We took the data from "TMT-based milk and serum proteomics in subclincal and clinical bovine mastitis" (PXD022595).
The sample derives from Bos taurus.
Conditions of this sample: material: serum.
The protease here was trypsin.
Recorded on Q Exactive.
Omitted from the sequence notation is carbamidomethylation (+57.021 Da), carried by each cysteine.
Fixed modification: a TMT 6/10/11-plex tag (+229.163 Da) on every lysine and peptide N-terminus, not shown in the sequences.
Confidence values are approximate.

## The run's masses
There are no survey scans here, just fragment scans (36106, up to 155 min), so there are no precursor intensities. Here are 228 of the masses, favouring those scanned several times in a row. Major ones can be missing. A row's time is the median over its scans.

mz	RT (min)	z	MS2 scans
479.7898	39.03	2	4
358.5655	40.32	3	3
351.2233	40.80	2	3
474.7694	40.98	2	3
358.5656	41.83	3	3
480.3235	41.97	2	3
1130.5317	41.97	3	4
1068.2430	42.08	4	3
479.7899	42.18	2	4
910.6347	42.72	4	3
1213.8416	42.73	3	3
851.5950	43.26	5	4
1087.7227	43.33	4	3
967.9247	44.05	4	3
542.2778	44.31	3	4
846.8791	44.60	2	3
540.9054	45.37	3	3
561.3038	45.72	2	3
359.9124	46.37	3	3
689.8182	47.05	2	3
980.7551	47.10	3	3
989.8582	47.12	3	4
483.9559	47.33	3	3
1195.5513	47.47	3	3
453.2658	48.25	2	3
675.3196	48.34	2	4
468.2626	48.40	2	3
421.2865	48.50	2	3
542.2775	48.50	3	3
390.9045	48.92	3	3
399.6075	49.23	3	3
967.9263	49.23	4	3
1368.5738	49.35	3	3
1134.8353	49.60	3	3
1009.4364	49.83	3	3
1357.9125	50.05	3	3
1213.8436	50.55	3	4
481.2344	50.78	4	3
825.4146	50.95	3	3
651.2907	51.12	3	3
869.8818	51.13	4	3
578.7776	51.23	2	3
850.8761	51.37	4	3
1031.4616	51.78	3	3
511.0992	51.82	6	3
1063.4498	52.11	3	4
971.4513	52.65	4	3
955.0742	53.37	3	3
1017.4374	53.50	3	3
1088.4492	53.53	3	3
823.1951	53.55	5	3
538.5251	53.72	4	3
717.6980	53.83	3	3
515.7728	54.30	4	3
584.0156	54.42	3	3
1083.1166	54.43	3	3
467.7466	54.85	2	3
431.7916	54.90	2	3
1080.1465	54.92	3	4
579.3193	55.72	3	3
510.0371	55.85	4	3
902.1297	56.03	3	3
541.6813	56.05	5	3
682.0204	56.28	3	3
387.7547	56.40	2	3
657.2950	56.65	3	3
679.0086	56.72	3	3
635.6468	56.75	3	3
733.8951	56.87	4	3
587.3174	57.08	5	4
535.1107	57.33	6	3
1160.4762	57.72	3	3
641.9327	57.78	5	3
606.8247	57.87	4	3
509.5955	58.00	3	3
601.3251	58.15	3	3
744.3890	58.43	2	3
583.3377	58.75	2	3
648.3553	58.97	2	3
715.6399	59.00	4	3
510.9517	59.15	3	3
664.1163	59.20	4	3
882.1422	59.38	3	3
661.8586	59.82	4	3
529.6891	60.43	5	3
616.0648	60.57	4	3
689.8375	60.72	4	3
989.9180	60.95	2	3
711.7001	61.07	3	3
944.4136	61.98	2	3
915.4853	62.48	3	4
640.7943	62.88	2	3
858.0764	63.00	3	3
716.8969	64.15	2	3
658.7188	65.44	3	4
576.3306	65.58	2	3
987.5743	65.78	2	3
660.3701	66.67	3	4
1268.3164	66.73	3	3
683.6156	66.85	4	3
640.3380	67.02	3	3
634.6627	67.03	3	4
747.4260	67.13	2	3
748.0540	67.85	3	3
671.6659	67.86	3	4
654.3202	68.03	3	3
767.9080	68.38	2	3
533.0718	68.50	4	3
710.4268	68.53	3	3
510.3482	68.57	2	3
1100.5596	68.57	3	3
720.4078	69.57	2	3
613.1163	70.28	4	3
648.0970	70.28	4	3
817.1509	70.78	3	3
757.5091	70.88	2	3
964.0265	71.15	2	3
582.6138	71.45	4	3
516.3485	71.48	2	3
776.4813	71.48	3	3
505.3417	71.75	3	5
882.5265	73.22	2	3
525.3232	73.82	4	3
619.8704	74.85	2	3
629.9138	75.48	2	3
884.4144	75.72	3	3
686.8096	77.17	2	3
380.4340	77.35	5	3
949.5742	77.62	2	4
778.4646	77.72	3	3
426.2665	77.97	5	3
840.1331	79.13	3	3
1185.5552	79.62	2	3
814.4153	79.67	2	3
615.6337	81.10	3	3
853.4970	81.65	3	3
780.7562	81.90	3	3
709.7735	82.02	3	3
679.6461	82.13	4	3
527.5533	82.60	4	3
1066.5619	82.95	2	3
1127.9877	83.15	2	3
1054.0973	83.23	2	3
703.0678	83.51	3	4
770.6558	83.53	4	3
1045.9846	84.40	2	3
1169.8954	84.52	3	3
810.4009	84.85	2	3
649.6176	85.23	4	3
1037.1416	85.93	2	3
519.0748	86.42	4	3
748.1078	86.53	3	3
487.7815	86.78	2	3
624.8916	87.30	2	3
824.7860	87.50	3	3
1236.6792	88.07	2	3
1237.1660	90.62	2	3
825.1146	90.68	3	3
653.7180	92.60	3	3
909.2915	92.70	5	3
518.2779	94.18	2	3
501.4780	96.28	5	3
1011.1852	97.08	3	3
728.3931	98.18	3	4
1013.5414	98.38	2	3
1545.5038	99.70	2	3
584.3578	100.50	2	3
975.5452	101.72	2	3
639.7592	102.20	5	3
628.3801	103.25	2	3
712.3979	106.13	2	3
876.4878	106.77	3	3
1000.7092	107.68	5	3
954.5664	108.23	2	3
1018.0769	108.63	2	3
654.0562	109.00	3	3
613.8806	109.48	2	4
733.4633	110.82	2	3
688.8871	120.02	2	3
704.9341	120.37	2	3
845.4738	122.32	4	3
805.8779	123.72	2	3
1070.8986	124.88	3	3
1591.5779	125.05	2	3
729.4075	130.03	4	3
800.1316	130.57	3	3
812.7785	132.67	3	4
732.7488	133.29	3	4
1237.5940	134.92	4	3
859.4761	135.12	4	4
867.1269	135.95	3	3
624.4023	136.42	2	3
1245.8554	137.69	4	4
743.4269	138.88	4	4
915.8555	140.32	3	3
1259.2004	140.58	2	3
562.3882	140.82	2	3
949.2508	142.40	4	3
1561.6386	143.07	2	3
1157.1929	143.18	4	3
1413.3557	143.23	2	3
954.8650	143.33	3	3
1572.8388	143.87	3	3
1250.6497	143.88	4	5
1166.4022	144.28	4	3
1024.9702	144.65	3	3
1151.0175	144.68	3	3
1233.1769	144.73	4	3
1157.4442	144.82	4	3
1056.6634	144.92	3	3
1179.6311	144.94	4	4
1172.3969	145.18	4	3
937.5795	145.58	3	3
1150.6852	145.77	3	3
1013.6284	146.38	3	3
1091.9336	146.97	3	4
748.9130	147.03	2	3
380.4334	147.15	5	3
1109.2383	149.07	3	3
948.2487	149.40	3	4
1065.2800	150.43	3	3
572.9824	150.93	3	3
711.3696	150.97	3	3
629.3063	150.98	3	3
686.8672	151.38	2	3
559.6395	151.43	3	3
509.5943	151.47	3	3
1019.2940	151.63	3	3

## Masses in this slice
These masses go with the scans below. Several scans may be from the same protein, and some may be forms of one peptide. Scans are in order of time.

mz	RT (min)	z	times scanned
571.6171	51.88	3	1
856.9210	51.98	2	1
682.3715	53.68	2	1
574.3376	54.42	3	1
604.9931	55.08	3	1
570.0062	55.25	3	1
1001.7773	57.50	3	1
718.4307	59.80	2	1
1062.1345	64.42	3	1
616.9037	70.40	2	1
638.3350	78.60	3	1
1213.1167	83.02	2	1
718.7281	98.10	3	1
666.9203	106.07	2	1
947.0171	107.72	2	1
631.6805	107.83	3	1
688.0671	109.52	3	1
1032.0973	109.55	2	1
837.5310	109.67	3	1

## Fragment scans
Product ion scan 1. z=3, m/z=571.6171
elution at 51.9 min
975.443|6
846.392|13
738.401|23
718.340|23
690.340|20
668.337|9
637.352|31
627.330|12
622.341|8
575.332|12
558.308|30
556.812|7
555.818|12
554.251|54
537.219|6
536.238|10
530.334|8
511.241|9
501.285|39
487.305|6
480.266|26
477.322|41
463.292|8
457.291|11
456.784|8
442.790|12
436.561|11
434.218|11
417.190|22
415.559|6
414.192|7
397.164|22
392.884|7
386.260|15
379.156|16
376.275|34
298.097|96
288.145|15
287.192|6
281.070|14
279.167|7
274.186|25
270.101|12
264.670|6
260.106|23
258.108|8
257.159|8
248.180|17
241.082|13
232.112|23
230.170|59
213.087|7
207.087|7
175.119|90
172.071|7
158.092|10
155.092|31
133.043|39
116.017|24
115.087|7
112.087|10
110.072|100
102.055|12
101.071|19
Top candidate: GVDGCQETCTK
Confidence: 99%
Source protein: Plasma kallikrein (KLKB1, Q2KJ63)
What each peak is:
975.443|6 b7
846.392|13 b6
738.401|23 y4
718.340|23 b5
690.340|20 a5
668.337|9 ?
637.352|31 y3
627.330|12 ?
622.341|8 ?
575.332|12 ?
558.308|30 b4
556.812|7 ?
555.818|12 ?
554.251|54 ?
537.219|6 ?
536.238|10 ?
530.334|8 ?
511.241|9 ?
501.285|39 b3
487.305|6 ?
480.266|26 ?
477.322|41 y2
463.292|8 ?
457.291|11 ?
456.784|8 ?
442.790|12 ?
436.561|11 ?
434.218|11 ?
417.190|22 ?
415.559|6 ?
414.192|7 ?
397.164|22 ?
392.884|7 ?
386.260|15 b2
379.156|16 ?
376.275|34 y1
298.097|96 ?
288.145|15 ?
287.192|6 b1
281.070|14 ?
279.167|7 ?
274.186|25 ?
270.101|12 ?
264.670|6 ?
260.106|23 ?
258.108|8 ?
257.159|8 ?
248.180|17 ?
241.082|13 ?
232.112|23 ?
230.170|59 tag ion
213.087|7 ?
207.087|7 ?
175.119|90 ?
172.071|7 ?
158.092|10 ?
155.092|31 ?
133.043|39 imm. C(cam)
116.017|24 ?
115.087|7 ?
112.087|10 ?
110.072|100 ?
102.055|12 imm. E
101.071|19 imm. Q

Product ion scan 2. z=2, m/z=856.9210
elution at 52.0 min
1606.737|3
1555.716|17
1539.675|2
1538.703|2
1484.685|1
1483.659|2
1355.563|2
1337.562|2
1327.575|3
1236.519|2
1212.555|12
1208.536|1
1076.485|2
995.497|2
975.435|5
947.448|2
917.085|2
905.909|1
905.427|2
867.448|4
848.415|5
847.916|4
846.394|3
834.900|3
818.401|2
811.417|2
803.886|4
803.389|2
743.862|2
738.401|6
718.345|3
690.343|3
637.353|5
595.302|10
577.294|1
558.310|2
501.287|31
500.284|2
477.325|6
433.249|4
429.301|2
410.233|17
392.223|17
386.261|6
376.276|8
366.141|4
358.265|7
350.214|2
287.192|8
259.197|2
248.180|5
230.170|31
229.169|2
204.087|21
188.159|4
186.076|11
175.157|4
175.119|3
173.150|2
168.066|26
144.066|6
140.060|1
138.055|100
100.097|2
The same neutral mass as scan 1, at another charge and at about the same time. Shared peaks include that scan's b4, b5, b6, b7, y1, y2, y3 and y4.
Top candidate: GVDGCQETCTK
Confidence: 99%
Source protein: Plasma kallikrein (KLKB1, Q2KJ63)
What each peak is:
1606.737|3 ?
1555.716|17 ?
1539.675|2 ?
1538.703|2 ?
1484.685|1 ?
1483.659|2 ?
1355.563|2 ?
1337.562|2 b10
1327.575|3 y9
1236.519|2 b9
1212.555|12 y8
1208.536|1 ?
1076.485|2 b8
995.497|2 y6
975.435|5 b7
947.448|2 a7
917.085|2 ?
905.909|1 ?
905.427|2 ?
867.448|4 y5
848.415|5 precursor-NH3 2+
847.916|4 precursor-H2O 2+
846.394|3 b6
834.900|3 ?
818.401|2 a6
811.417|2 ?
803.886|4 ?
803.389|2 ?
743.862|2 ?
738.401|6 y4
718.345|3 b5
690.343|3 a5
637.353|5 y3
595.302|10 ?
577.294|1 ?
558.310|2 b4
501.287|31 b3
500.284|2 ?
477.325|6 y2
433.249|4 ?
429.301|2 ?
410.233|17 ?
392.223|17 ?
386.261|6 b2
376.276|8 y1
366.141|4 ?
358.265|7 a2
350.214|2 ?
287.192|8 b1
259.197|2 a1
248.180|5 ?
230.170|31 tag ion
229.169|2 ?
204.087|21 ?
188.159|4 ?
186.076|11 ?
175.157|4 ?
175.119|3 ?
173.150|2 ?
168.066|26 ?
144.066|6 ?
140.060|1 ?
138.055|100 ?
100.097|2 ?

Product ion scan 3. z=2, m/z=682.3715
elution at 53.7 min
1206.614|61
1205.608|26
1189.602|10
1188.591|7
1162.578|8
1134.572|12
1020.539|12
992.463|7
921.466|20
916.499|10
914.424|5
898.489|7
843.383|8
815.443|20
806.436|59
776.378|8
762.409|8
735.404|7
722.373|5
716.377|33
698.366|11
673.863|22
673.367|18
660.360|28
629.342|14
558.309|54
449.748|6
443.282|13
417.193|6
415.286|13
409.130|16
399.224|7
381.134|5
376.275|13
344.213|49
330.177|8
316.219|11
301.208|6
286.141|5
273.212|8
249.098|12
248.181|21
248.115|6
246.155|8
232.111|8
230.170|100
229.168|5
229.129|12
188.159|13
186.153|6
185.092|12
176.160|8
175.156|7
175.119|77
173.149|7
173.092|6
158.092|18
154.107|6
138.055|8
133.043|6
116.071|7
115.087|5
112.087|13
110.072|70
Top candidate: NVDASVTTTAR
Confidence: 99%
Source protein: Apolipoprotein B (APOB, E1BNR0)
What each peak is:
1206.614|61 ?
1205.608|26 ?
1189.602|10 ?
1188.591|7 ?
1162.578|8 ?
1134.572|12 ?
1020.539|12 y10
992.463|7 ?
921.466|20 y9
916.499|10 b7
914.424|5 ?
898.489|7 b7-H2O
843.383|8 ?
815.443|20 b6
806.436|59 y8
776.378|8 ?
762.409|8 ?
735.404|7 y7
722.373|5 ?
716.377|33 b5
698.366|11 b5-H2O
673.863|22 precursor-NH3 2+
673.367|18 precursor-H2O 2+
660.360|28 ?
629.342|14 b4
558.309|54 b3
449.748|6 ?
443.282|13 b2
417.193|6 ?
415.286|13 a2
409.130|16 ?
399.224|7 ?
381.134|5 ?
376.275|13 ?
344.213|49 b1
330.177|8 y3-NH3
316.219|11 a1
301.208|6 ?
286.141|5 internal VDA
273.212|8 ?
249.098|12 ?
248.181|21 ?
248.115|6 ?
246.155|8 y2
232.111|8 ?
230.170|100 tag ion
229.168|5 ?
229.129|12 y2-NH3
188.159|13 ?
186.153|6 ?
185.092|12 ?
176.160|8 ?
175.156|7 ?
175.119|77 y1
173.149|7 ?
173.092|6 internal TA
158.092|18 y1-NH3
154.107|6 ?
138.055|8 ?
133.043|6 ?
116.071|7 ?
115.087|5 ?
112.087|13 imm. R-NH3
110.072|70 ?

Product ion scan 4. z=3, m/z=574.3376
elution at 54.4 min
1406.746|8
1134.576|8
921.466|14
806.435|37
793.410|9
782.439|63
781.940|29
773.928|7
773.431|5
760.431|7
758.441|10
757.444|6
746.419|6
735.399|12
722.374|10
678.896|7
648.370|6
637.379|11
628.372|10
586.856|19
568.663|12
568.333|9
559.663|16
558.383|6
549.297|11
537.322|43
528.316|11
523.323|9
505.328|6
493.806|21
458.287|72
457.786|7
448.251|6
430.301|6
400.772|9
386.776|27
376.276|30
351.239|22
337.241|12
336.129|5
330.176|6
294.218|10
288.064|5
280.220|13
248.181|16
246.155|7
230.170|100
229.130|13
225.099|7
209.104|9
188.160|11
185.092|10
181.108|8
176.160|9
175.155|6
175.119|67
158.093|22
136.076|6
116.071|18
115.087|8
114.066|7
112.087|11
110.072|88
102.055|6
Against scan 3, this peptide measures about 357.26 Da heavier. Recurring here: that scan's y1, y2, y7, y8 and y9.
Top candidate: KNVDASVTTTAR
Confidence: 99%
Source protein: Apolipoprotein B (APOB, E1BNR0)
What each peak is:
1406.746|8 ?
1134.576|8 y11
921.466|14 y9
806.435|37 y8
793.410|9 ?
782.439|63 ?
781.940|29 ?
773.928|7 ?
773.431|5 ?
760.431|7 ?
758.441|10 ?
757.444|6 ?
746.419|6 ?
735.399|12 y7
722.374|10 ?
678.896|7 b9-H2O 2+
648.370|6 y6
637.379|11 b8 2+
628.372|10 b8-H2O 2+
586.856|19 b7 2+
568.663|12 precursor-NH3 3+
568.333|9 precursor-H2O 3+
559.663|16 ?
558.383|6 ?
549.297|11 y5
537.322|43 b6 2+
528.316|11 b6-H2O 2+
523.323|9 ?
505.328|6 ?
493.806|21 b5 2+
458.287|72 b4 2+
457.786|7 ?
448.251|6 y4
430.301|6 ?
400.772|9 b3 2+
386.776|27 ?
376.276|30 ?
351.239|22 b2 2+
337.241|12 ?
336.129|5 ?
330.176|6 y3-NH3
294.218|10 b1 2+
288.064|5 ?
280.220|13 ?
248.181|16 ?
246.155|7 y2
230.170|100 tag ion
229.130|13 y2-NH3
225.099|7 ?
209.104|9 ?
188.160|11 ?
185.092|10 ?
181.108|8 ?
176.160|9 ?
175.155|6 ?
175.119|67 y1
158.093|22 y1-NH3
136.076|6 ?
116.071|18 ?
115.087|8 ?
114.066|7 ?
112.087|11 imm. R-NH3
110.072|88 ?
102.055|6 ?

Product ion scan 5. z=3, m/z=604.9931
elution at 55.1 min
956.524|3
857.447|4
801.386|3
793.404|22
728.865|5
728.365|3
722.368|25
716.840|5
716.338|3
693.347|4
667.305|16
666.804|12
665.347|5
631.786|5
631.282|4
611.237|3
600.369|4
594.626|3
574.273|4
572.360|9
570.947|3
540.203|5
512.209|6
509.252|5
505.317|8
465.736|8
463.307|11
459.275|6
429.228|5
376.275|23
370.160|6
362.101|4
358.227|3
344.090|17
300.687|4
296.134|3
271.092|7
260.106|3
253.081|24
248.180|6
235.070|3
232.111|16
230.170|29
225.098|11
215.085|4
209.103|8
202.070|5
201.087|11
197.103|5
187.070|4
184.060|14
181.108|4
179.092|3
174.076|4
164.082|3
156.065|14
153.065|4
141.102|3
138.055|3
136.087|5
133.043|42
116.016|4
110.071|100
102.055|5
Top candidate: QTLPGTEPCHSK
Confidence: 99%
Source protein: Plasma kallikrein (KLKB1, Q2KJ63)
What each peak is:
956.524|3 b7
857.447|4 y5
801.386|3 ?
793.404|22 ?
728.865|5 ?
728.365|3 ?
722.368|25 ?
716.840|5 ?
716.338|3 ?
693.347|4 ?
667.305|16 ?
666.804|12 ?
665.347|5 ?
631.786|5 ?
631.282|4 ?
611.237|3 ?
600.369|4 y3
594.626|3 ?
574.273|4 ?
572.360|9 b3
570.947|3 ?
540.203|5 ?
512.209|6 ?
509.252|5 ?
505.317|8 ?
465.736|8 ?
463.307|11 y2
459.275|6 b2
429.228|5 y5 2+
376.275|23 y1
370.160|6 ?
362.101|4 ?
358.227|3 b1
344.090|17 ?
300.687|4 y3 2+
296.134|3 ?
271.092|7 ?
260.106|3 ?
253.081|24 ?
248.180|6 ?
235.070|3 ?
232.111|16 ?
230.170|29 tag ion
225.098|11 ?
215.085|4 ?
209.103|8 ?
202.070|5 ?
201.087|11 ?
197.103|5 ?
187.070|4 ?
184.060|14 ?
181.108|4 ?
179.092|3 ?
174.076|4 ?
164.082|3 ?
156.065|14 ?
153.065|4 ?
141.102|3 ?
138.055|3 ?
136.087|5 ?
133.043|42 imm. C(cam)
116.016|4 ?
110.071|100 imm. H
102.055|5 imm. E

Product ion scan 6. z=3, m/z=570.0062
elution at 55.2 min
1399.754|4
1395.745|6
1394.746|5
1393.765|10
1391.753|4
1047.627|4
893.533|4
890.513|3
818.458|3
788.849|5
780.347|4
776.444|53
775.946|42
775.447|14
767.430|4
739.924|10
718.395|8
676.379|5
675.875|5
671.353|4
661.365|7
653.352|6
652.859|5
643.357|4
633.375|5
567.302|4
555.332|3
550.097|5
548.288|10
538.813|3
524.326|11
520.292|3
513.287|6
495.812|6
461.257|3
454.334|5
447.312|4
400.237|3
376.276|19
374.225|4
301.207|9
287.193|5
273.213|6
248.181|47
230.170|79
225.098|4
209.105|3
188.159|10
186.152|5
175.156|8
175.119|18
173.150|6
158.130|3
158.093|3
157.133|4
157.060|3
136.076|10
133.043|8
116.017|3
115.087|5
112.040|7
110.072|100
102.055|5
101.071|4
Top candidate: GSSSLGPCKK
Confidence: 90%
Source protein: Complement component 8, alpha polypeptide (C8A, Q2KIH5)
What each peak is:
1399.754|4 ?
1395.745|6 ?
1394.746|5 ?
1393.765|10 ?
1391.753|4 ?
1047.627|4 y5
893.533|4 ?
890.513|3 ?
818.458|3 ?
788.849|5 ?
780.347|4 ?
776.444|53 ?
775.946|42 ?
775.447|14 ?
767.430|4 ?
739.924|10 ?
718.395|8 b6
676.379|5 ?
675.875|5 ?
671.353|4 ?
661.365|7 b5
653.352|6 ?
652.859|5 ?
643.357|4 b5-H2O
633.375|5 a5
567.302|4 ?
555.332|3 ?
550.097|5 ?
548.288|10 b4
538.813|3 ?
524.326|11 y5 2+
520.292|3 a4
513.287|6 ?
495.812|6 y4 2+
461.257|3 b3
454.334|5 ?
447.312|4 ?
400.237|3 ?
376.276|19 y1
374.225|4 b2
301.207|9 ?
287.193|5 b1
273.213|6 ?
248.181|47 ?
230.170|79 tag ion
225.098|4 ?
209.105|3 ?
188.159|10 ?
186.152|5 ?
175.156|8 ?
175.119|18 ?
173.150|6 ?
158.130|3 ?
158.093|3 ?
157.133|4 ?
157.060|3 ?
136.076|10 ?
133.043|8 imm. C(cam)
116.017|3 ?
115.087|5 ?
112.040|7 ?
110.072|100 ?
102.055|5 ?
101.071|4 ?

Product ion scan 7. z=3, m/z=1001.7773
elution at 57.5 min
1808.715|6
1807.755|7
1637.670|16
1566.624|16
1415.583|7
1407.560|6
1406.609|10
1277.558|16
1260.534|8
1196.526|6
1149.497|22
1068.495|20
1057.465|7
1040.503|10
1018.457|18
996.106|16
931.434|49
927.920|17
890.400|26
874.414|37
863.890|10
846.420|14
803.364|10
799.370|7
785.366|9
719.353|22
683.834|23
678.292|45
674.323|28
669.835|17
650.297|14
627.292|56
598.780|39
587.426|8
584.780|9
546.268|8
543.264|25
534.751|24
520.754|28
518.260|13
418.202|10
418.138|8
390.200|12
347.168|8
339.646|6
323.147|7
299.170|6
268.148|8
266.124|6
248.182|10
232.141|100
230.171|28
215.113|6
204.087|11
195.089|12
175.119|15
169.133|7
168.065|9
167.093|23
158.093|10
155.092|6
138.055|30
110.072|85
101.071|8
Top candidate: CQCPVGHQGLACEQMQSEGAQADGR
Confidence: 99%
Source protein: Complement component 8, alpha polypeptide (C8A, Q2KIH5)
What each peak is:
1808.715|6 ?
1807.755|7 ?
1637.670|16 y15
1566.624|16 y14
1415.583|7 ?
1407.560|6 ?
1406.609|10 y13
1277.558|16 y12
1260.534|8 y12-NH3
1196.526|6 ?
1149.497|22 y11
1068.495|20 b7
1057.465|7 b16 2+
1040.503|10 a7
1018.457|18 y10
996.106|16 precursor-NH3 3+
931.434|49 b6
927.920|17 b14 2+
890.400|26 y9
874.414|37 b5
863.890|10 b13 2+
846.420|14 a5
803.364|10 y8
799.370|7 b12 2+
785.366|9 ?
719.353|22 b11 2+
683.834|23 b10 2+
678.292|45 b3
674.323|28 y7
669.835|17 ?
650.297|14 a3
627.292|56 b9 2+
598.780|39 b8 2+
587.426|8 ?
584.780|9 ?
546.268|8 y5
543.264|25 ?
534.751|24 b7 2+
520.754|28 ?
518.260|13 b2
418.202|10 y4
418.138|8 internal CEQ
390.200|12 b1
347.168|8 y3
339.646|6 ?
323.147|7 internal GHQ
299.170|6 internal QGL
268.148|8 ?
266.124|6 internal HQ
248.182|10 ?
232.141|100 y2
230.171|28 tag ion
215.113|6 y2-NH3
204.087|11 ?
195.089|12 internal GH
175.119|15 y1
169.133|7 ?
168.065|9 ?
167.093|23 internal GH-CO
158.093|10 y1-NH3
155.092|6 ?
138.055|30 ?
110.072|85 imm. H
101.071|8 imm. Q

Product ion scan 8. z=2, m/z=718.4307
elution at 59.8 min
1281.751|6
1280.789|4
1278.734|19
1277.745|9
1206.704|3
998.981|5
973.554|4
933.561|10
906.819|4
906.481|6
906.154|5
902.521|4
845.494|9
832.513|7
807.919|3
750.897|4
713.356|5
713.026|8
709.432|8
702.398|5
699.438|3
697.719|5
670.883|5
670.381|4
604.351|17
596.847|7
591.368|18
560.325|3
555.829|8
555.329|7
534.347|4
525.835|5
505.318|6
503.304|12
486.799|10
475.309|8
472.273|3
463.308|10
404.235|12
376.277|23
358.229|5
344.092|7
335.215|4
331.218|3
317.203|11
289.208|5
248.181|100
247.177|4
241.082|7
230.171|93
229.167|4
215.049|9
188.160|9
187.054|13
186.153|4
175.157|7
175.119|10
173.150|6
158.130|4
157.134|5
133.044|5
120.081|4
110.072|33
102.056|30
Top candidate: SSVTLQGASK
Confidence: 99%
Source protein: Apolipoprotein B (APOB, E1BNR0)
What each peak is:
1281.751|6 ?
1280.789|4 ?
1278.734|19 ?
1277.745|9 ?
1206.704|3 ?
998.981|5 ?
973.554|4 b8
933.561|10 y7
906.819|4 ?
906.481|6 ?
906.154|5 ?
902.521|4 b7
845.494|9 b6
832.513|7 y6
807.919|3 ?
750.897|4 ?
713.356|5 ?
713.026|8 ?
709.432|8 precursor-H2O 2+
702.398|5 y5-NH3
699.438|3 ?
697.719|5 ?
670.883|5 ?
670.381|4 ?
604.351|17 b4
596.847|7 ?
591.368|18 y4
560.325|3 ?
555.829|8 ?
555.329|7 ?
534.347|4 y3
525.835|5 ?
505.318|6 ?
503.304|12 b3
486.799|10 ?
475.309|8 a3
472.273|3 ?
463.308|10 y2
404.235|12 b2
376.277|23 y1
358.229|5 ?
344.092|7 ?
335.215|4 ?
331.218|3 ?
317.203|11 b1
289.208|5 a1
248.181|100 ?
247.177|4 ?
241.082|7 ?
230.171|93 tag ion
229.167|4 ?
215.049|9 ?
188.160|9 ?
187.054|13 ?
186.153|4 ?
175.157|7 ?
175.119|10 ?
173.150|6 ?
158.130|4 ?
157.134|5 ?
133.044|5 ?
120.081|4 ?
110.072|33 ?
102.056|30 ?

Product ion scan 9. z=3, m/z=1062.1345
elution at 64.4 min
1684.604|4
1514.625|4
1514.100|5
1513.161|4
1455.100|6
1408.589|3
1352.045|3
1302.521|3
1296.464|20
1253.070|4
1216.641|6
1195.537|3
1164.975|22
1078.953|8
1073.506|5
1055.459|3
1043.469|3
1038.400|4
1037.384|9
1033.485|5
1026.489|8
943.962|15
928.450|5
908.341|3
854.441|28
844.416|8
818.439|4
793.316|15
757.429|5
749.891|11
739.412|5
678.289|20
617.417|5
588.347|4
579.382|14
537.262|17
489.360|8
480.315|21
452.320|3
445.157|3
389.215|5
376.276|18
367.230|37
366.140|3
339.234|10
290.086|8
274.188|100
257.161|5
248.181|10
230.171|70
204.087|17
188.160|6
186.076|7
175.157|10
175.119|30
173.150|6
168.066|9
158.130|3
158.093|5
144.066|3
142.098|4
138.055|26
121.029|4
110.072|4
Top candidate: HLVCN[Deamidated]GDKDCLDGSDEDDCEDVR with an M+2 precursor
Confidence: 90%
Source protein: Complement component 8, alpha polypeptide (C8A, Q2KIH5)
What each peak is:
1684.604|4 y14
1514.625|4 ?
1514.100|5 ?
1513.161|4 ?
1455.100|6 b21 2+
1408.589|3 y22 2+
1352.045|3 y21 2+
1302.521|3 ?
1296.464|20 y11
1253.070|4 ?
1216.641|6 ?
1195.537|3 b17 2+
1164.975|22 y18 2+
1078.953|8 y16 2+
1073.506|5 b15 2+
1055.459|3 precursor-H2O 3+
1043.469|3 ?
1038.400|4 ?
1037.384|9 y8
1033.485|5 ?
1026.489|8 b7
943.962|15 b12 2+
928.450|5 ?
908.341|3 y7
854.441|28 b5
844.416|8 ?
818.439|4 ?
793.316|15 y6
757.429|5 ?
749.891|11 b9 2+
739.412|5 b4
678.289|20 y5
617.417|5 ?
588.347|4 ?
579.382|14 b3
537.262|17 ?
489.360|8 ?
480.315|21 b2
452.320|3 a2
445.157|3 ?
389.215|5 y3
376.276|18 ?
367.230|37 b1
366.140|3 ?
339.234|10 a1
290.086|8 ?
274.188|100 y2
257.161|5 y2-NH3
248.181|10 ?
230.171|70 tag ion
204.087|17 ?
188.160|6 ?
186.076|7 ?
175.157|10 ?
175.119|30 y1
173.150|6 ?
168.066|9 ?
158.130|3 ?
158.093|5 y1-NH3
144.066|3 ?
142.098|4 ?
138.055|26 ?
121.029|4 ?
110.072|4 imm. H

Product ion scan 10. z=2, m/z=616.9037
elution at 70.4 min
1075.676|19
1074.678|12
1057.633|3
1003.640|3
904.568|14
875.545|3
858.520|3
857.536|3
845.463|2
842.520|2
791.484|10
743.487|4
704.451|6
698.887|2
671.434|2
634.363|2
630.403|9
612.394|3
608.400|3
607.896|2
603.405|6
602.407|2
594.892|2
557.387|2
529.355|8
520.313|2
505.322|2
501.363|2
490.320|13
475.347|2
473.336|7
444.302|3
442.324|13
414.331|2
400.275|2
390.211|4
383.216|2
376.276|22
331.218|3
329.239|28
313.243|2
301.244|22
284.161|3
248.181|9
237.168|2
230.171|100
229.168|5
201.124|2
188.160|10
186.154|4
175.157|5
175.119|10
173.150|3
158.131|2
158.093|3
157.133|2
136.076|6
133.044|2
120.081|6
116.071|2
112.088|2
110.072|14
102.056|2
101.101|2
Top candidate: VLSTINK
Confidence: 99%
Source protein: Apolipoprotein B (APOB, E1BNR0)
What each peak is:
1075.676|19 ?
1074.678|12 ?
1057.633|3 ?
1003.640|3 ?
904.568|14 y6
875.545|3 ?
858.520|3 ?
857.536|3 b6
845.463|2 ?
842.520|2 ?
791.484|10 y5
743.487|4 b5
704.451|6 y4
698.887|2 ?
671.434|2 ?
634.363|2 ?
630.403|9 b4
612.394|3 b4-H2O
608.400|3 precursor-H2O 2+ isotope
607.896|2 precursor-H2O 2+
603.405|6 y3
602.407|2 a4
594.892|2 ?
557.387|2 ?
529.355|8 b3
520.313|2 ?
505.322|2 ?
501.363|2 a3
490.320|13 y2
475.347|2 ?
473.336|7 ?
444.302|3 ?
442.324|13 b2
414.331|2 a2
400.275|2 ?
390.211|4 ?
383.216|2 ?
376.276|22 y1
331.218|3 ?
329.239|28 b1
313.243|2 ?
301.244|22 a1
284.161|3 ?
248.181|9 ?
237.168|2 ?
230.171|100 tag ion
229.168|5 ?
201.124|2 ?
188.160|10 ?
186.154|4 ?
175.157|5 ?
175.119|10 ?
173.150|3 ?
158.131|2 ?
158.093|3 ?
157.133|2 ?
136.076|6 ?
133.044|2 ?
120.081|6 ?
116.071|2 ?
112.088|2 ?
110.072|14 ?
102.056|2 ?
101.101|2 ?

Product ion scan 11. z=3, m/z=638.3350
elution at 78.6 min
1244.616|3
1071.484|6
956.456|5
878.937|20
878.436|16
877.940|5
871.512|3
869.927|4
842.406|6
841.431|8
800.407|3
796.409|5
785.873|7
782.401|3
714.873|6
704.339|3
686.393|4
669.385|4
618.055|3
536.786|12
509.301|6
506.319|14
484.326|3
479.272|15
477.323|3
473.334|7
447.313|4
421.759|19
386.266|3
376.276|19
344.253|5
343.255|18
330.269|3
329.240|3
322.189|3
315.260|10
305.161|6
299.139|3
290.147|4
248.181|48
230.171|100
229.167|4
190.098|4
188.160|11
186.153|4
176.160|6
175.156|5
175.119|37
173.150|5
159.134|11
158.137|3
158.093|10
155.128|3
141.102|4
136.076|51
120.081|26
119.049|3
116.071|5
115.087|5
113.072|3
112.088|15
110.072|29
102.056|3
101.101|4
Top candidate: LYYGDDDKYFR
Confidence: 99%
Source protein: Complement component 8, alpha polypeptide (C8A, Q2KIH5)
What each peak is:
1244.616|3 y8
1071.484|6 b7
956.456|5 b6
878.937|20 ?
878.436|16 ?
877.940|5 ?
871.512|3 ?
869.927|4 ?
842.406|6 ?
841.431|8 b5
800.407|3 ?
796.409|5 b9 2+
785.873|7 y10 2+
782.401|3 ?
714.873|6 b8 2+
704.339|3 y9 2+
686.393|4 ?
669.385|4 b3
618.055|3 ?
536.786|12 y6 2+
509.301|6 ?
506.319|14 b2
484.326|3 ?
479.272|15 y5 2+
477.323|3 ?
473.334|7 ?
447.313|4 ?
421.759|19 y4 2+
386.266|3 ?
376.276|19 ?
344.253|5 ?
343.255|18 b1
330.269|3 ?
329.240|3 ?
322.189|3 y2
315.260|10 a1
305.161|6 y2-NH3
299.139|3 ?
290.147|4 ?
248.181|48 ?
230.171|100 tag ion
229.167|4 ?
190.098|4 ?
188.160|11 ?
186.153|4 ?
176.160|6 ?
175.156|5 ?
175.119|37 y1
173.150|5 ?
159.134|11 ?
158.137|3 ?
158.093|10 y1-NH3
155.128|3 ?
141.102|4 ?
136.076|51 imm. Y
120.081|26 imm. F
119.049|3 ?
116.071|5 ?
115.087|5 ?
113.072|3 ?
112.088|15 imm. R-NH3
110.072|29 ?
102.056|3 ?
101.101|4 ?

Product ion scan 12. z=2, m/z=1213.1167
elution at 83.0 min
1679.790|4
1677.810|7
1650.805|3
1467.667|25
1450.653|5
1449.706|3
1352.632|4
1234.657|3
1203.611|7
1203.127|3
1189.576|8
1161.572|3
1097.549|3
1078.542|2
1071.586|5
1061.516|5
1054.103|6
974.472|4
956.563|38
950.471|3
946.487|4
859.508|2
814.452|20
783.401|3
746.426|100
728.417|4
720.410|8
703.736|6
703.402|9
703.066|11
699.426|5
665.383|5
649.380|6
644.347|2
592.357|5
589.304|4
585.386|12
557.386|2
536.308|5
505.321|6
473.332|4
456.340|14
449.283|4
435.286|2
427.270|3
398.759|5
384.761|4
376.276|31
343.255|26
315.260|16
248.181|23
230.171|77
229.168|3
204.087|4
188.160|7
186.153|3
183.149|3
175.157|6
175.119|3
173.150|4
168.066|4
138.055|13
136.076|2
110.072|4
Top candidate: ILENDCSQYDPIPGSEK with an M+2 precursor
Confidence: 99%
Source protein: Complement component 8, alpha polypeptide (C8A, Q2KIH5)
What each peak is:
1679.790|4 ?
1677.810|7 b12
1650.805|3 ?
1467.667|25 b10
1450.653|5 b10-NH3
1449.706|3 ?
1352.632|4 b9
1234.657|3 y9
1203.611|7 precursor-NH3 2+
1203.127|3 ?
1189.576|8 b8
1161.572|3 ?
1097.549|3 ?
1078.542|2 ?
1071.586|5 y8
1061.516|5 b7
1054.103|6 ?
974.472|4 ?
956.563|38 y7
950.471|3 ?
946.487|4 ?
859.508|2 y6
814.452|20 b5
783.401|3 ?
746.426|100 y5
728.417|4 y5-H2O
720.410|8 ?
703.736|6 ?
703.402|9 ?
703.066|11 ?
699.426|5 b4
665.383|5 ?
649.380|6 y4
644.347|2 ?
592.357|5 y3
589.304|4 ?
585.386|12 b3
557.386|2 a3
536.308|5 ?
505.321|6 y2
473.332|4 ?
456.340|14 b2
449.283|4 ?
435.286|2 ?
427.270|3 ?
398.759|5 ?
384.761|4 ?
376.276|31 y1
343.255|26 b1
315.260|16 a1
248.181|23 ?
230.171|77 tag ion
229.168|3 ?
204.087|4 ?
188.160|7 ?
186.153|3 ?
183.149|3 ?
175.157|6 ?
175.119|3 ?
173.150|4 ?
168.066|4 ?
138.055|13 ?
136.076|2 imm. Y
110.072|4 ?

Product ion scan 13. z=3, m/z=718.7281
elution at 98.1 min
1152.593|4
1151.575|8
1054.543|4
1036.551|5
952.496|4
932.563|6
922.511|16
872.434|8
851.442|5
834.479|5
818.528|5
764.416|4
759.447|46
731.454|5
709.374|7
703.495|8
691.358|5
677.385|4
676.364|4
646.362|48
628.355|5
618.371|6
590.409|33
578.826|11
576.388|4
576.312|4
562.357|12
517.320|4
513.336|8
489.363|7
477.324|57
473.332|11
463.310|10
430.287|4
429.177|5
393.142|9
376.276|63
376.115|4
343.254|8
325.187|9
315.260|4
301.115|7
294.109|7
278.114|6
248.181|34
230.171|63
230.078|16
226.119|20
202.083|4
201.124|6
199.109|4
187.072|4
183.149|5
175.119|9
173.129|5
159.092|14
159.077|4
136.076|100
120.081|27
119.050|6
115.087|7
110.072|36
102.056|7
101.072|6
Top candidate: ISSEIYNDANDLLTK
Confidence: 99%
Source protein: Complement component 8, alpha polypeptide (C8A, Q2KIH5)
What each peak is:
1152.593|4 ?
1151.575|8 b8
1054.543|4 ?
1036.551|5 b7
952.496|4 ?
932.563|6 y6
922.511|16 b6
872.434|8 ?
851.442|5 ?
834.479|5 ?
818.528|5 ?
764.416|4 ?
759.447|46 b5
731.454|5 a5
709.374|7 ?
703.495|8 y4
691.358|5 ?
677.385|4 ?
676.364|4 ?
646.362|48 b4
628.355|5 b4-H2O
618.371|6 a4
590.409|33 y3
578.826|11 ?
576.388|4 ?
576.312|4 ?
562.357|12 ?
517.320|4 b3
513.336|8 ?
489.363|7 ?
477.324|57 y2
473.332|11 ?
463.310|10 ?
430.287|4 b2
429.177|5 ?
393.142|9 internal YND
376.276|63 y1
376.115|4 ?
343.254|8 b1
325.187|9 ?
315.260|4 a1
301.115|7 internal NDA
294.109|7 ?
278.114|6 internal YN
248.181|34 ?
230.171|63 tag ion
230.078|16 internal ND
226.119|20 ?
202.083|4 internal ND-CO
201.124|6 ?
199.109|4 ?
187.072|4 internal DA
183.149|5 ?
175.119|9 ?
173.129|5 ?
159.092|14 ?
159.077|4 internal DA-CO
136.076|100 imm. Y
120.081|27 ?
119.050|6 ?
115.087|7 ?
110.072|36 ?
102.056|7 imm. E
101.072|6 ?

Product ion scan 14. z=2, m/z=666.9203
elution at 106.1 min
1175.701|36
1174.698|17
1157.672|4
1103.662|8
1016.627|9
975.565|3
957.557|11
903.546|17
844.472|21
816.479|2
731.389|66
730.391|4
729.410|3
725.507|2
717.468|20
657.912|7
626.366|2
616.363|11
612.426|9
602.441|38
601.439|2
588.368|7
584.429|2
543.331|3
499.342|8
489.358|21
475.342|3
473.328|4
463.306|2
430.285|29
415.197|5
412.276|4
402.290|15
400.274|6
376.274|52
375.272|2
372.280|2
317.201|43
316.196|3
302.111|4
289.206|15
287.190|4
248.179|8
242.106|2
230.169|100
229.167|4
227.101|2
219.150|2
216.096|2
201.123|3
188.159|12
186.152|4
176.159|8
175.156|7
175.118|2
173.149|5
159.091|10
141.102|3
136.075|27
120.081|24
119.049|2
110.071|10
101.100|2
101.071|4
Top candidate: SLWDLLK
Confidence: 99%
Source protein: Apolipoprotein B (APOB, E1BNR0)
What each peak is:
1175.701|36 ?
1174.698|17 ?
1157.672|4 ?
1103.662|8 ?
1016.627|9 y6
975.565|3 ?
957.557|11 b6
903.546|17 y5
844.472|21 b5
816.479|2 a5
731.389|66 b4
730.391|4 ?
729.410|3 ?
725.507|2 ?
717.468|20 y4
657.912|7 precursor-H2O 2+
626.366|2 ?
616.363|11 b3
612.426|9 ?
602.441|38 y3
601.439|2 ?
588.368|7 a3
584.429|2 y3-H2O
543.331|3 ?
499.342|8 ?
489.358|21 y2
475.342|3 ?
473.328|4 ?
463.306|2 ?
430.285|29 b2
415.197|5 internal LWD
412.276|4 b2-H2O
402.290|15 a2
400.274|6 ?
376.274|52 y1
375.272|2 ?
372.280|2 ?
317.201|43 b1
316.196|3 ?
302.111|4 internal WD
289.206|15 a1
287.190|4 ?
248.179|8 ?
242.106|2 ?
230.169|100 tag ion
229.167|4 ?
227.101|2 ?
219.150|2 ?
216.096|2 ?
201.123|3 ?
188.159|12 ?
186.152|4 ?
176.159|8 ?
175.156|7 ?
175.118|2 ?
173.149|5 ?
159.091|10 imm. W
141.102|3 ?
136.075|27 ?
120.081|24 ?
119.049|2 ?
110.071|10 ?
101.100|2 ?
101.071|4 ?

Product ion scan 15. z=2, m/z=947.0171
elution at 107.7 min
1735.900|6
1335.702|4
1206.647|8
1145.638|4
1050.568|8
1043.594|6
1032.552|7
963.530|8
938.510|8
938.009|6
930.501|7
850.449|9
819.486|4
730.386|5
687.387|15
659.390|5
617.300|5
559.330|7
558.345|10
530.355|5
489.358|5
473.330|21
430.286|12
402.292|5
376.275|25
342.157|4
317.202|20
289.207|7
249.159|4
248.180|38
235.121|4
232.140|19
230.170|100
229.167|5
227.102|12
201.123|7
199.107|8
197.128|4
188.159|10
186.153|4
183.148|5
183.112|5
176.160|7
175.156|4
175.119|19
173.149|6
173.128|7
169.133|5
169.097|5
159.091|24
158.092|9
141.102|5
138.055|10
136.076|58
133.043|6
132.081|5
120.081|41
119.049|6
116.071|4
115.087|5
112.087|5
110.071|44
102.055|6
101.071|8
Top candidate: SLQEYLSILANAEGR
Confidence: 99%
Source protein: Apolipoprotein B (APOB, E1BNR0)
What each peak is:
1735.900|6 ?
1335.702|4 y12
1206.647|8 y11
1145.638|4 b8-H2O
1050.568|8 b7
1043.594|6 ?
1032.552|7 b7-H2O
963.530|8 b6
938.510|8 precursor-NH3 2+
938.009|6 precursor-H2O 2+
930.501|7 y9
850.449|9 b5
819.486|4 ?
730.386|5 y7
687.387|15 b4
659.390|5 a4
617.300|5 y6
559.330|7 ?
558.345|10 b3
530.355|5 a3
489.358|5 ?
473.330|21 ?
430.286|12 b2
402.292|5 a2
376.275|25 ?
342.157|4 ?
317.202|20 b1
289.207|7 a1
249.159|4 ?
248.180|38 ?
235.121|4 ?
232.140|19 y2
230.170|100 tag ion
229.167|5 ?
227.102|12 ?
201.123|7 ?
199.107|8 ?
197.128|4 ?
188.159|10 ?
186.153|4 ?
183.148|5 ?
183.112|5 ?
176.160|7 ?
175.156|4 ?
175.119|19 y1
173.149|6 ?
173.128|7 ?
169.133|5 ?
169.097|5 ?
159.091|24 ?
158.092|9 y1-NH3
141.102|5 ?
138.055|10 ?
136.076|58 imm. Y
133.043|6 ?
132.081|5 ?
120.081|41 ?
119.049|6 ?
116.071|4 ?
115.087|5 ?
112.087|5 imm. R-NH3
110.071|44 ?
102.055|6 imm. E
101.071|8 imm. Q

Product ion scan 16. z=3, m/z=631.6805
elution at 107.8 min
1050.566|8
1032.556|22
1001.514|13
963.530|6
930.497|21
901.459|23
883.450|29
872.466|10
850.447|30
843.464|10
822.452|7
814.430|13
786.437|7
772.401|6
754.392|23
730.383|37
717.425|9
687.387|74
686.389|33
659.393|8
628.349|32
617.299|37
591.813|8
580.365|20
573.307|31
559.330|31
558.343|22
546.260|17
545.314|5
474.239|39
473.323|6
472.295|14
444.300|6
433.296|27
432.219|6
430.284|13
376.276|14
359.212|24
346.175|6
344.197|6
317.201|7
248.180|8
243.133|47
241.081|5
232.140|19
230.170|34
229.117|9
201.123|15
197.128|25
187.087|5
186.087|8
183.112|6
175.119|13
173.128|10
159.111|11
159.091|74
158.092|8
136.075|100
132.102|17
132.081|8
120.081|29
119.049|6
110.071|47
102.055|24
Same neutral mass as scan 15, in a different charge state and at about the same time. Shared peaks include scan 15's b5, b6, b7, y1, y2, y6, y7 and y9.
Top candidate: SLQEYLSILANAEGR
Confidence: 99%
Source protein: Apolipoprotein B (APOB, E1BNR0)
What each peak is:
1050.566|8 b7
1032.556|22 b7-H2O
1001.514|13 ?
963.530|6 b6
930.497|21 y9
901.459|23 ?
883.450|29 ?
872.466|10 ?
850.447|30 b5
843.464|10 y8
822.452|7 a5
814.430|13 ?
786.437|7 ?
772.401|6 ?
754.392|23 ?
730.383|37 y7
717.425|9 ?
687.387|74 b4
686.389|33 ?
659.393|8 a4
628.349|32 ?
617.299|37 y6
591.813|8 ?
580.365|20 ?
573.307|31 ?
559.330|31 ?
558.343|22 b3
546.260|17 y5
545.314|5 ?
474.239|39 ?
473.323|6 ?
472.295|14 ?
444.300|6 ?
433.296|27 ?
432.219|6 y4
430.284|13 b2
376.276|14 ?
359.212|24 ?
346.175|6 ?
344.197|6 ?
317.201|7 b1
248.180|8 ?
243.133|47 ?
241.081|5 ?
232.140|19 y2
230.170|34 tag ion
229.117|9 ?
201.123|15 ?
197.128|25 ?
187.087|5 ?
186.087|8 ?
183.112|6 ?
175.119|13 y1
173.128|10 ?
159.111|11 ?
159.091|74 ?
158.092|8 y1-NH3
136.075|100 imm. Y
132.102|17 ?
132.081|8 ?
120.081|29 ?
119.049|6 ?
110.071|47 ?
102.055|24 imm. E
Further peaks fit a co-eluting peptide: EDVIWELLNHAQEHFGK (4+, m/z 631.59): y1 376.276, y2 433.296, b2 474.239, b3 573.307, y3 580.365, b4 686.389, y4 717.425, b5 872.466, b6 1001.514

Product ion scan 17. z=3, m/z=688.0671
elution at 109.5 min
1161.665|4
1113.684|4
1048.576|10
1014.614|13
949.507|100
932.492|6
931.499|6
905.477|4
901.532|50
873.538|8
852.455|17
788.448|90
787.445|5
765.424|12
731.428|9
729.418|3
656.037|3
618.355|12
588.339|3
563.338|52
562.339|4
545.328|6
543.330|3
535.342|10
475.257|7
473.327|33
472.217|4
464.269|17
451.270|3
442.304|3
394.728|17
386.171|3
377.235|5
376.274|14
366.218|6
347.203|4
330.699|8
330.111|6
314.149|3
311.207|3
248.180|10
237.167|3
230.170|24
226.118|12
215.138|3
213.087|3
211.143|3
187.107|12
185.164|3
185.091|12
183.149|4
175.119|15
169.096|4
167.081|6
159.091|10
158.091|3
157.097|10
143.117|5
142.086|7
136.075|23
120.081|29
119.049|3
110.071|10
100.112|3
Top candidate: FSVPAGILVPSFGTLTAR
Confidence: 99%
Source protein: Apolipoprotein B (APOB, E1BNR0)
What each peak is:
1161.665|4 y11
1113.684|4 b9
1048.576|10 y10
1014.614|13 b8
949.507|100 y9
932.492|6 ?
931.499|6 y9-H2O
905.477|4 ?
901.532|50 b7
873.538|8 a7
852.455|17 y8
788.448|90 b6
787.445|5 ?
765.424|12 y7
731.428|9 b5
729.418|3 ?
656.037|3 ?
618.355|12 y6
588.339|3 ?
563.338|52 b3
562.339|4 ?
545.328|6 b3-H2O
543.330|3 ?
535.342|10 a3
475.257|7 y9 2+
473.327|33 ?
472.217|4 ?
464.269|17 b2
451.270|3 ?
442.304|3 ?
394.728|17 ?
386.171|3 ?
377.235|5 b1
376.274|14 ?
366.218|6 ?
347.203|4 y3
330.699|8 ?
330.111|6 ?
314.149|3 ?
311.207|3 ?
248.180|10 ?
237.167|3 ?
230.170|24 tag ion
226.118|12 internal PAG
215.138|3 internal TL
213.087|3 ?
211.143|3 ?
187.107|12 internal SV
185.164|3 ?
185.091|12 internal PS
183.149|4 ?
175.119|15 y1
169.096|4 internal PA
167.081|6 internal PS-H2O
159.091|10 ?
158.091|3 y1-NH3
157.097|10 internal PS-CO
143.117|5 ?
142.086|7 ?
136.075|23 ?
120.081|29 imm. F
119.049|3 ?
110.071|10 ?
100.112|3 ?

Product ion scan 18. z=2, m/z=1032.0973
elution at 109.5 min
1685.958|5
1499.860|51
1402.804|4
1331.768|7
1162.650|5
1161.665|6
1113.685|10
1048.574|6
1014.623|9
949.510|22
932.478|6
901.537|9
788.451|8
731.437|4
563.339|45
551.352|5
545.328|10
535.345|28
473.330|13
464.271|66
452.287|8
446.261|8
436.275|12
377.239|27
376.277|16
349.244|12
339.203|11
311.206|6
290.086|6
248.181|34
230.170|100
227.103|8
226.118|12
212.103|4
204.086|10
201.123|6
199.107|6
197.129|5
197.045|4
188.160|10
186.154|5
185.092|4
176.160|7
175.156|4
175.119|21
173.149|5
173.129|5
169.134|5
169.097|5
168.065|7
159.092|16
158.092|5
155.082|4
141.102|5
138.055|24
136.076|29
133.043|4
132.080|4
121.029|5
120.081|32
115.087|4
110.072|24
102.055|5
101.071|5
Top candidate: FSVPAGILVPSFGTLTAR with an M+1 precursor
Confidence: 99%
Source protein: Apolipoprotein B (APOB, E1BNR0)
What each peak is:
1685.958|5 y17
1499.860|51 y15
1402.804|4 y14
1331.768|7 y13
1162.650|5 ?
1161.665|6 y11
1113.685|10 b9
1048.574|6 y10
1014.623|9 b8
949.510|22 y9
932.478|6 y9-NH3
901.537|9 b7
788.451|8 b6
731.437|4 ?
563.339|45 b3
551.352|5 internal PAGILV
545.328|10 b3-H2O
535.345|28 a3
473.330|13 ?
464.271|66 b2
452.287|8 internal PAGIL
446.261|8 b2-H2O
436.275|12 a2
377.239|27 b1
376.277|16 ?
349.244|12 a1
339.203|11 internal PAGI
311.206|6 ?
290.086|6 ?
248.181|34 ?
230.170|100 tag ion
227.103|8 ?
226.118|12 internal PAG
212.103|4 ?
204.086|10 ?
201.123|6 ?
199.107|6 ?
197.129|5 internal VP
197.045|4 ?
188.160|10 ?
186.154|5 ?
185.092|4 internal PS
176.160|7 ?
175.156|4 ?
175.119|21 y1
173.149|5 ?
173.129|5 ?
169.134|5 internal VP-CO
169.097|5 internal PA
168.065|7 ?
159.092|16 ?
158.092|5 y1-NH3
155.082|4 ?
141.102|5 internal PA-CO
138.055|24 ?
136.076|29 ?
133.043|4 ?
132.080|4 ?
121.029|5 ?
120.081|32 imm. F
115.087|4 ?
110.072|24 ?
102.055|5 ?
101.071|5 ?

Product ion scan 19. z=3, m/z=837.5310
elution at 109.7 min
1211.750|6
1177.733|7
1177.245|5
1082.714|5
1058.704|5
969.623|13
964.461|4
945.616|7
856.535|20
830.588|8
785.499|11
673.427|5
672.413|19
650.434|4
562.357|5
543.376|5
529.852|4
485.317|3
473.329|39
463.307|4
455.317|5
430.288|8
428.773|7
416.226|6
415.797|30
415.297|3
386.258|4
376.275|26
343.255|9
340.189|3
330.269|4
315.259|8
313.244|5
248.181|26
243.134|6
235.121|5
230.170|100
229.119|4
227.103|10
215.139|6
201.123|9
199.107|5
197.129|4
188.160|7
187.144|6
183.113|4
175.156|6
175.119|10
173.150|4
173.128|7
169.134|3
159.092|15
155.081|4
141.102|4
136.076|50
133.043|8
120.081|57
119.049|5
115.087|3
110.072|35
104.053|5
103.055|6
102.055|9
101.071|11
Top candidate: LSLEIALLELQIDKPK
Confidence: 99%
Source protein: C4b-binding protein alpha-like (LOC510860, Q1RMN9)
What each peak is:
1211.750|6 b9
1177.733|7 ?
1177.245|5 ?
1082.714|5 b8
1058.704|5 y5
969.623|13 b7
964.461|4 ?
945.616|7 y4
856.535|20 b6
830.588|8 y3
785.499|11 b5
673.427|5 ?
672.413|19 b4
650.434|4 y7 2+
562.357|5 ?
543.376|5 b3
529.852|4 y5 2+
485.317|3 ?
473.329|39 y2
463.307|4 ?
455.317|5 y2-H2O
430.288|8 b2
428.773|7 ?
416.226|6 ?
415.797|30 y3 2+
415.297|3 ?
386.258|4 ?
376.275|26 y1
343.255|9 b1
340.189|3 ?
330.269|4 ?
315.259|8 a1
313.244|5 ?
248.181|26 ?
243.134|6 ?
235.121|5 ?
230.170|100 tag ion
229.119|4 ?
227.103|10 ?
215.139|6 ?
201.123|9 ?
199.107|5 ?
197.129|4 ?
188.160|7 ?
187.144|6 ?
183.113|4 ?
175.156|6 ?
175.119|10 ?
173.150|4 ?
173.128|7 ?
169.134|3 ?
159.092|15 ?
155.081|4 ?
141.102|4 ?
136.076|50 ?
133.043|8 ?
120.081|57 ?
119.049|5 ?
115.087|3 ?
110.072|35 ?
104.053|5 ?
103.055|6 ?
102.055|9 imm. E
101.071|11 imm. Q

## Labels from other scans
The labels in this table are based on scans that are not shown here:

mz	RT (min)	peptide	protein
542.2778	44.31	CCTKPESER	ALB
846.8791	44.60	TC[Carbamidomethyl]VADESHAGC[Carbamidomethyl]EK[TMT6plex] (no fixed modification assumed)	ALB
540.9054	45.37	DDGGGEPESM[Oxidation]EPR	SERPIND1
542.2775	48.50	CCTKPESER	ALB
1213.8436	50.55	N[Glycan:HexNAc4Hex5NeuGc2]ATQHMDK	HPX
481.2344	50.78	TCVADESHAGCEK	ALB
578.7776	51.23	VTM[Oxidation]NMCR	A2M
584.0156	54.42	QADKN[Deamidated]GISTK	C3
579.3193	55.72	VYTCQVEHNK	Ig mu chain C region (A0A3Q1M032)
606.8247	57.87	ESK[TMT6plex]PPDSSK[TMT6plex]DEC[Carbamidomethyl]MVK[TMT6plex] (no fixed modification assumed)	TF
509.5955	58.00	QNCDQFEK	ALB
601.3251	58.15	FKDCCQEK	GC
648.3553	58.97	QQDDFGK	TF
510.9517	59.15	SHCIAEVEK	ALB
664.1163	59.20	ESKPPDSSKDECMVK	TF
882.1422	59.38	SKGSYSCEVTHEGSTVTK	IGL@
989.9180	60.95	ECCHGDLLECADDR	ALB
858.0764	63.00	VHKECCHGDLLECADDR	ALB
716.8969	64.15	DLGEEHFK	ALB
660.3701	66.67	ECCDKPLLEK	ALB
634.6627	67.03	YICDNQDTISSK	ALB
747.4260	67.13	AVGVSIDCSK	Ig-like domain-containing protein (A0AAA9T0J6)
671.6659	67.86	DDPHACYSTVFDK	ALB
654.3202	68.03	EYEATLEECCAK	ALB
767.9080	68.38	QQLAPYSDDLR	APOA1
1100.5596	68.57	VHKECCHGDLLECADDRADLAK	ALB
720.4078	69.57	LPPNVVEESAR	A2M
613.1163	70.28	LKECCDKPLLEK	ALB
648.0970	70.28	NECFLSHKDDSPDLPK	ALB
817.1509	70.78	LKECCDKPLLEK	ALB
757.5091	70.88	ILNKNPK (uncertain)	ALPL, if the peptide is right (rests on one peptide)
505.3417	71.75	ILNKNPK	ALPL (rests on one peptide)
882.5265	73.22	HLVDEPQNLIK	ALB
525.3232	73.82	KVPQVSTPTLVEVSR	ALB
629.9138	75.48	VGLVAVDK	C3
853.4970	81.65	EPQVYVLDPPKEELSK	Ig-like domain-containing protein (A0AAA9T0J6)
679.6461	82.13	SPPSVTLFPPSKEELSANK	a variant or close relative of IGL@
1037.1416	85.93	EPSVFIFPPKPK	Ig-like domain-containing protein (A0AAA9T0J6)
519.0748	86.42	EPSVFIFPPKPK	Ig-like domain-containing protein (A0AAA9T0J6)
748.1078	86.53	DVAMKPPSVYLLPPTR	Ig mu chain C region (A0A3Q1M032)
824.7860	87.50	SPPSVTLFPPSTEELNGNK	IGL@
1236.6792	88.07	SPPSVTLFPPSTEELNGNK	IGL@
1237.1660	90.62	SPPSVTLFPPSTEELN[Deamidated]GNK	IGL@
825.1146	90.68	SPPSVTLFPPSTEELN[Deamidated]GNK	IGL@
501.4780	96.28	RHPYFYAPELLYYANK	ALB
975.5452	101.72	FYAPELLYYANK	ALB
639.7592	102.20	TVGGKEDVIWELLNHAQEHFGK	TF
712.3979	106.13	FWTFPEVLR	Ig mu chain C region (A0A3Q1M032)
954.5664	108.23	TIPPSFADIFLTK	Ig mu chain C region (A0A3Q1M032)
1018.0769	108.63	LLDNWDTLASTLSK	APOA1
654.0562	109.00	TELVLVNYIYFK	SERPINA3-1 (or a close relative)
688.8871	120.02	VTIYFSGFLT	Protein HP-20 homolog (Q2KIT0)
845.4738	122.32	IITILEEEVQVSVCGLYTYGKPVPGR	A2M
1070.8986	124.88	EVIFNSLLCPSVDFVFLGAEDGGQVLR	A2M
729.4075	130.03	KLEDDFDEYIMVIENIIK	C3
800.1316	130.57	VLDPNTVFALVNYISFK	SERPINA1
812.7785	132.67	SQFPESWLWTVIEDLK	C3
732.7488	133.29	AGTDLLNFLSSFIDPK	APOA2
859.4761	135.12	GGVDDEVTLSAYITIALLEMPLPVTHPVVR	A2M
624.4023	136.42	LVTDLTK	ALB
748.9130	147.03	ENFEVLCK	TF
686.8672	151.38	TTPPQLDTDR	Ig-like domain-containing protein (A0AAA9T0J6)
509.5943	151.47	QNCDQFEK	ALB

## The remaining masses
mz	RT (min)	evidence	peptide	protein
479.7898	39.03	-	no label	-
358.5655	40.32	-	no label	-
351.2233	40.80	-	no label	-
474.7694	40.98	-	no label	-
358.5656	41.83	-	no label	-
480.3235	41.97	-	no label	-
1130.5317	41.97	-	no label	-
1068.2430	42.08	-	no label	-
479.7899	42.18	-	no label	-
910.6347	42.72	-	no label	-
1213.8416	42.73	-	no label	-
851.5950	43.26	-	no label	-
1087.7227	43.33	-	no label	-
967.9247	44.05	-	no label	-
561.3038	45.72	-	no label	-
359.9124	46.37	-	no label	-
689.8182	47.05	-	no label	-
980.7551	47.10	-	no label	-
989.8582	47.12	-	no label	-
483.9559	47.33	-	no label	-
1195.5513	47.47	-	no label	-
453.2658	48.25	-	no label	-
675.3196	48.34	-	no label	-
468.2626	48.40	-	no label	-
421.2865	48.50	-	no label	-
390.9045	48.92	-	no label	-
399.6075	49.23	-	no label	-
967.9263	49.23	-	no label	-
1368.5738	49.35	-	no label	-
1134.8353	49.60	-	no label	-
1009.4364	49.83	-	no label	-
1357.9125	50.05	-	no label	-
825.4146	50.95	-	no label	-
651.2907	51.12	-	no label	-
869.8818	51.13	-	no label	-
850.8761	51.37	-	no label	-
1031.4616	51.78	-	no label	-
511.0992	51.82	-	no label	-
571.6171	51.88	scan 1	GVDGCQETCTK	KLKB1
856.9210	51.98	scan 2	GVDGCQETCTK	KLKB1
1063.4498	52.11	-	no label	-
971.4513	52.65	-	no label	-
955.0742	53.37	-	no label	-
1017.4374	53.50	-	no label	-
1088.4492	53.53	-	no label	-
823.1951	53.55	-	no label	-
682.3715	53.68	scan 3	NVDASVTTTAR	APOB
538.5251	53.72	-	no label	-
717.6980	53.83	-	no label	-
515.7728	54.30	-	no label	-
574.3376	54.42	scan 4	KNVDASVTTTAR	APOB
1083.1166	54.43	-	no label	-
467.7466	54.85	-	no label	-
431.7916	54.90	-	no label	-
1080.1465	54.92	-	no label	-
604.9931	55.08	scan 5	QTLPGTEPCHSK	KLKB1
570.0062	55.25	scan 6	GSSSLGPCKK	C8A
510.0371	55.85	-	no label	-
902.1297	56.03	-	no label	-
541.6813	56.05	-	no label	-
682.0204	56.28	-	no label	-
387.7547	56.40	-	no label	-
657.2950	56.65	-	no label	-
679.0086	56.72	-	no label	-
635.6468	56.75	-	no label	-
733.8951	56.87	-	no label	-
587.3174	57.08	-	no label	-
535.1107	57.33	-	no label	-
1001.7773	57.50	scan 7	CQCPVGHQGLACEQMQSEGAQADGR	C8A
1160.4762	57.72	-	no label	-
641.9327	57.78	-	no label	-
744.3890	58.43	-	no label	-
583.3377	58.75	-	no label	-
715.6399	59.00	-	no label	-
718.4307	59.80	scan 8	SSVTLQGASK	APOB
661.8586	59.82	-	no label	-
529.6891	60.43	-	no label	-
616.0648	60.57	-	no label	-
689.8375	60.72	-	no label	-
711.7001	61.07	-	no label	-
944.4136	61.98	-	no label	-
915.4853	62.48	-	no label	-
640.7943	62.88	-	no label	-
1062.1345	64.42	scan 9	HLVCN[Deamidated]GDKDCLDGSDEDDCEDVR with an M+2 precursor	C8A
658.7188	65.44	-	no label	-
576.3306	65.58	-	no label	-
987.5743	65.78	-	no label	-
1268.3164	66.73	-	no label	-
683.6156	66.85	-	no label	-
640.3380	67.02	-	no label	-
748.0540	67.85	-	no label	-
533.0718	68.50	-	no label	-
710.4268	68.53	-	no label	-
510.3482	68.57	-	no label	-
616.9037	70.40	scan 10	VLSTINK	APOB
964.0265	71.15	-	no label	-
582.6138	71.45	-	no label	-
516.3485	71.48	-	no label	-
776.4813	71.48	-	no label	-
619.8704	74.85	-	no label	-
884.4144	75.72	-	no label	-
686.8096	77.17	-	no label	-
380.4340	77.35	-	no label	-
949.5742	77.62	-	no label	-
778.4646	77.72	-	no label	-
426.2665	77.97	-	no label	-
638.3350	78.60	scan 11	LYYGDDDKYFR	C8A
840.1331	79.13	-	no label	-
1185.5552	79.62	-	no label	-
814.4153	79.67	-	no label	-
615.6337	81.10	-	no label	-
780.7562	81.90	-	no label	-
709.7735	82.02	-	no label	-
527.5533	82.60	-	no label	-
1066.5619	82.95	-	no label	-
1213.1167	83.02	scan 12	ILENDCSQYDPIPGSEK with an M+2 precursor	C8A
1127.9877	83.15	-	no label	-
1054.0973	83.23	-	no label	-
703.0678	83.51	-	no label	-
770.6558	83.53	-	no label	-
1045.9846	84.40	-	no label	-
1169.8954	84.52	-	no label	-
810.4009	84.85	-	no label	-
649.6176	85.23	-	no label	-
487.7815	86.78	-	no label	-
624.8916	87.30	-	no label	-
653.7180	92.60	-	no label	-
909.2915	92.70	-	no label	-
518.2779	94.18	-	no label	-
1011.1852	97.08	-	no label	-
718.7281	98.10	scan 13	ISSEIYNDANDLLTK	C8A
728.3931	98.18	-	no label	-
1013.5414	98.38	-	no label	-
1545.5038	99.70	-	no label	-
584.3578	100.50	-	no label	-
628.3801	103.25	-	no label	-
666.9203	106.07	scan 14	SLWDLLK	APOB
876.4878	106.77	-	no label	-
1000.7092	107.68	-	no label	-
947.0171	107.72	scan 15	SLQEYLSILANAEGR	APOB
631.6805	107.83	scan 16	SLQEYLSILANAEGR	APOB
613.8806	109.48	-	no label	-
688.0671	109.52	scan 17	FSVPAGILVPSFGTLTAR	APOB
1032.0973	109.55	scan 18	FSVPAGILVPSFGTLTAR with an M+1 precursor	APOB
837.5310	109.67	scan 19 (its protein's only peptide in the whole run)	LSLEIALLELQIDKPK	C4b-binding protein alpha-like (Q1RMN9) (rests on one peptide)
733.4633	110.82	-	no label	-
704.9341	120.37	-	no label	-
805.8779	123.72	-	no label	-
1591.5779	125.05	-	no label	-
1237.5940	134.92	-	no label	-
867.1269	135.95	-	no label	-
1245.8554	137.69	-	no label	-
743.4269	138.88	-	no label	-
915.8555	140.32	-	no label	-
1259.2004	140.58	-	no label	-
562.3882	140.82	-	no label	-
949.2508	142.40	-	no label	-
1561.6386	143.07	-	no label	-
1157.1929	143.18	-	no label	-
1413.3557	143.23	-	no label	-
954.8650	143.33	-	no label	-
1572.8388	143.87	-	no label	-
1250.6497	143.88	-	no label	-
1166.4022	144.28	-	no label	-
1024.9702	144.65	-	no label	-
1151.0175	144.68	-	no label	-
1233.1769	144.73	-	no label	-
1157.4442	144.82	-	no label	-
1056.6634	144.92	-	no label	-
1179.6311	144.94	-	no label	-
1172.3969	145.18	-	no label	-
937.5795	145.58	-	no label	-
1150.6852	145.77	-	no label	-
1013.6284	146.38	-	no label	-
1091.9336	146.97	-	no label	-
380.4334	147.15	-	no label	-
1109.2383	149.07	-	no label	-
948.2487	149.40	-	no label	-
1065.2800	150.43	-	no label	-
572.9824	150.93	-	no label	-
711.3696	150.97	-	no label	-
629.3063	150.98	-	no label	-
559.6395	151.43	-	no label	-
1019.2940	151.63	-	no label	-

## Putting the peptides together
- Scans 1, 2 and 5: 2 peptides of Plasma kallikrein (KLKB1, Q2KJ63). These scans cover residues 286-297 and 316-326 of its 636 residues.
- Scans 3, 4, 8, 10, 14, 15, 16, 17 and 18: 7 peptides of Apolipoprotein B (APOB, E1BNR0). These scans cover residues 3314-3320, 3411-3422, 3520-3529, 3675-3681, 3861-3878 and 4449-4463 of its 4567 residues.
- Scans 6, 7, 9, 11, 12 and 13: 6 peptides of Complement component 8, alpha polypeptide (C8A, Q2KIH5). These scans cover residues 115-154, 200-210, 228-242, 397-406 and 522-546 of its 589 residues.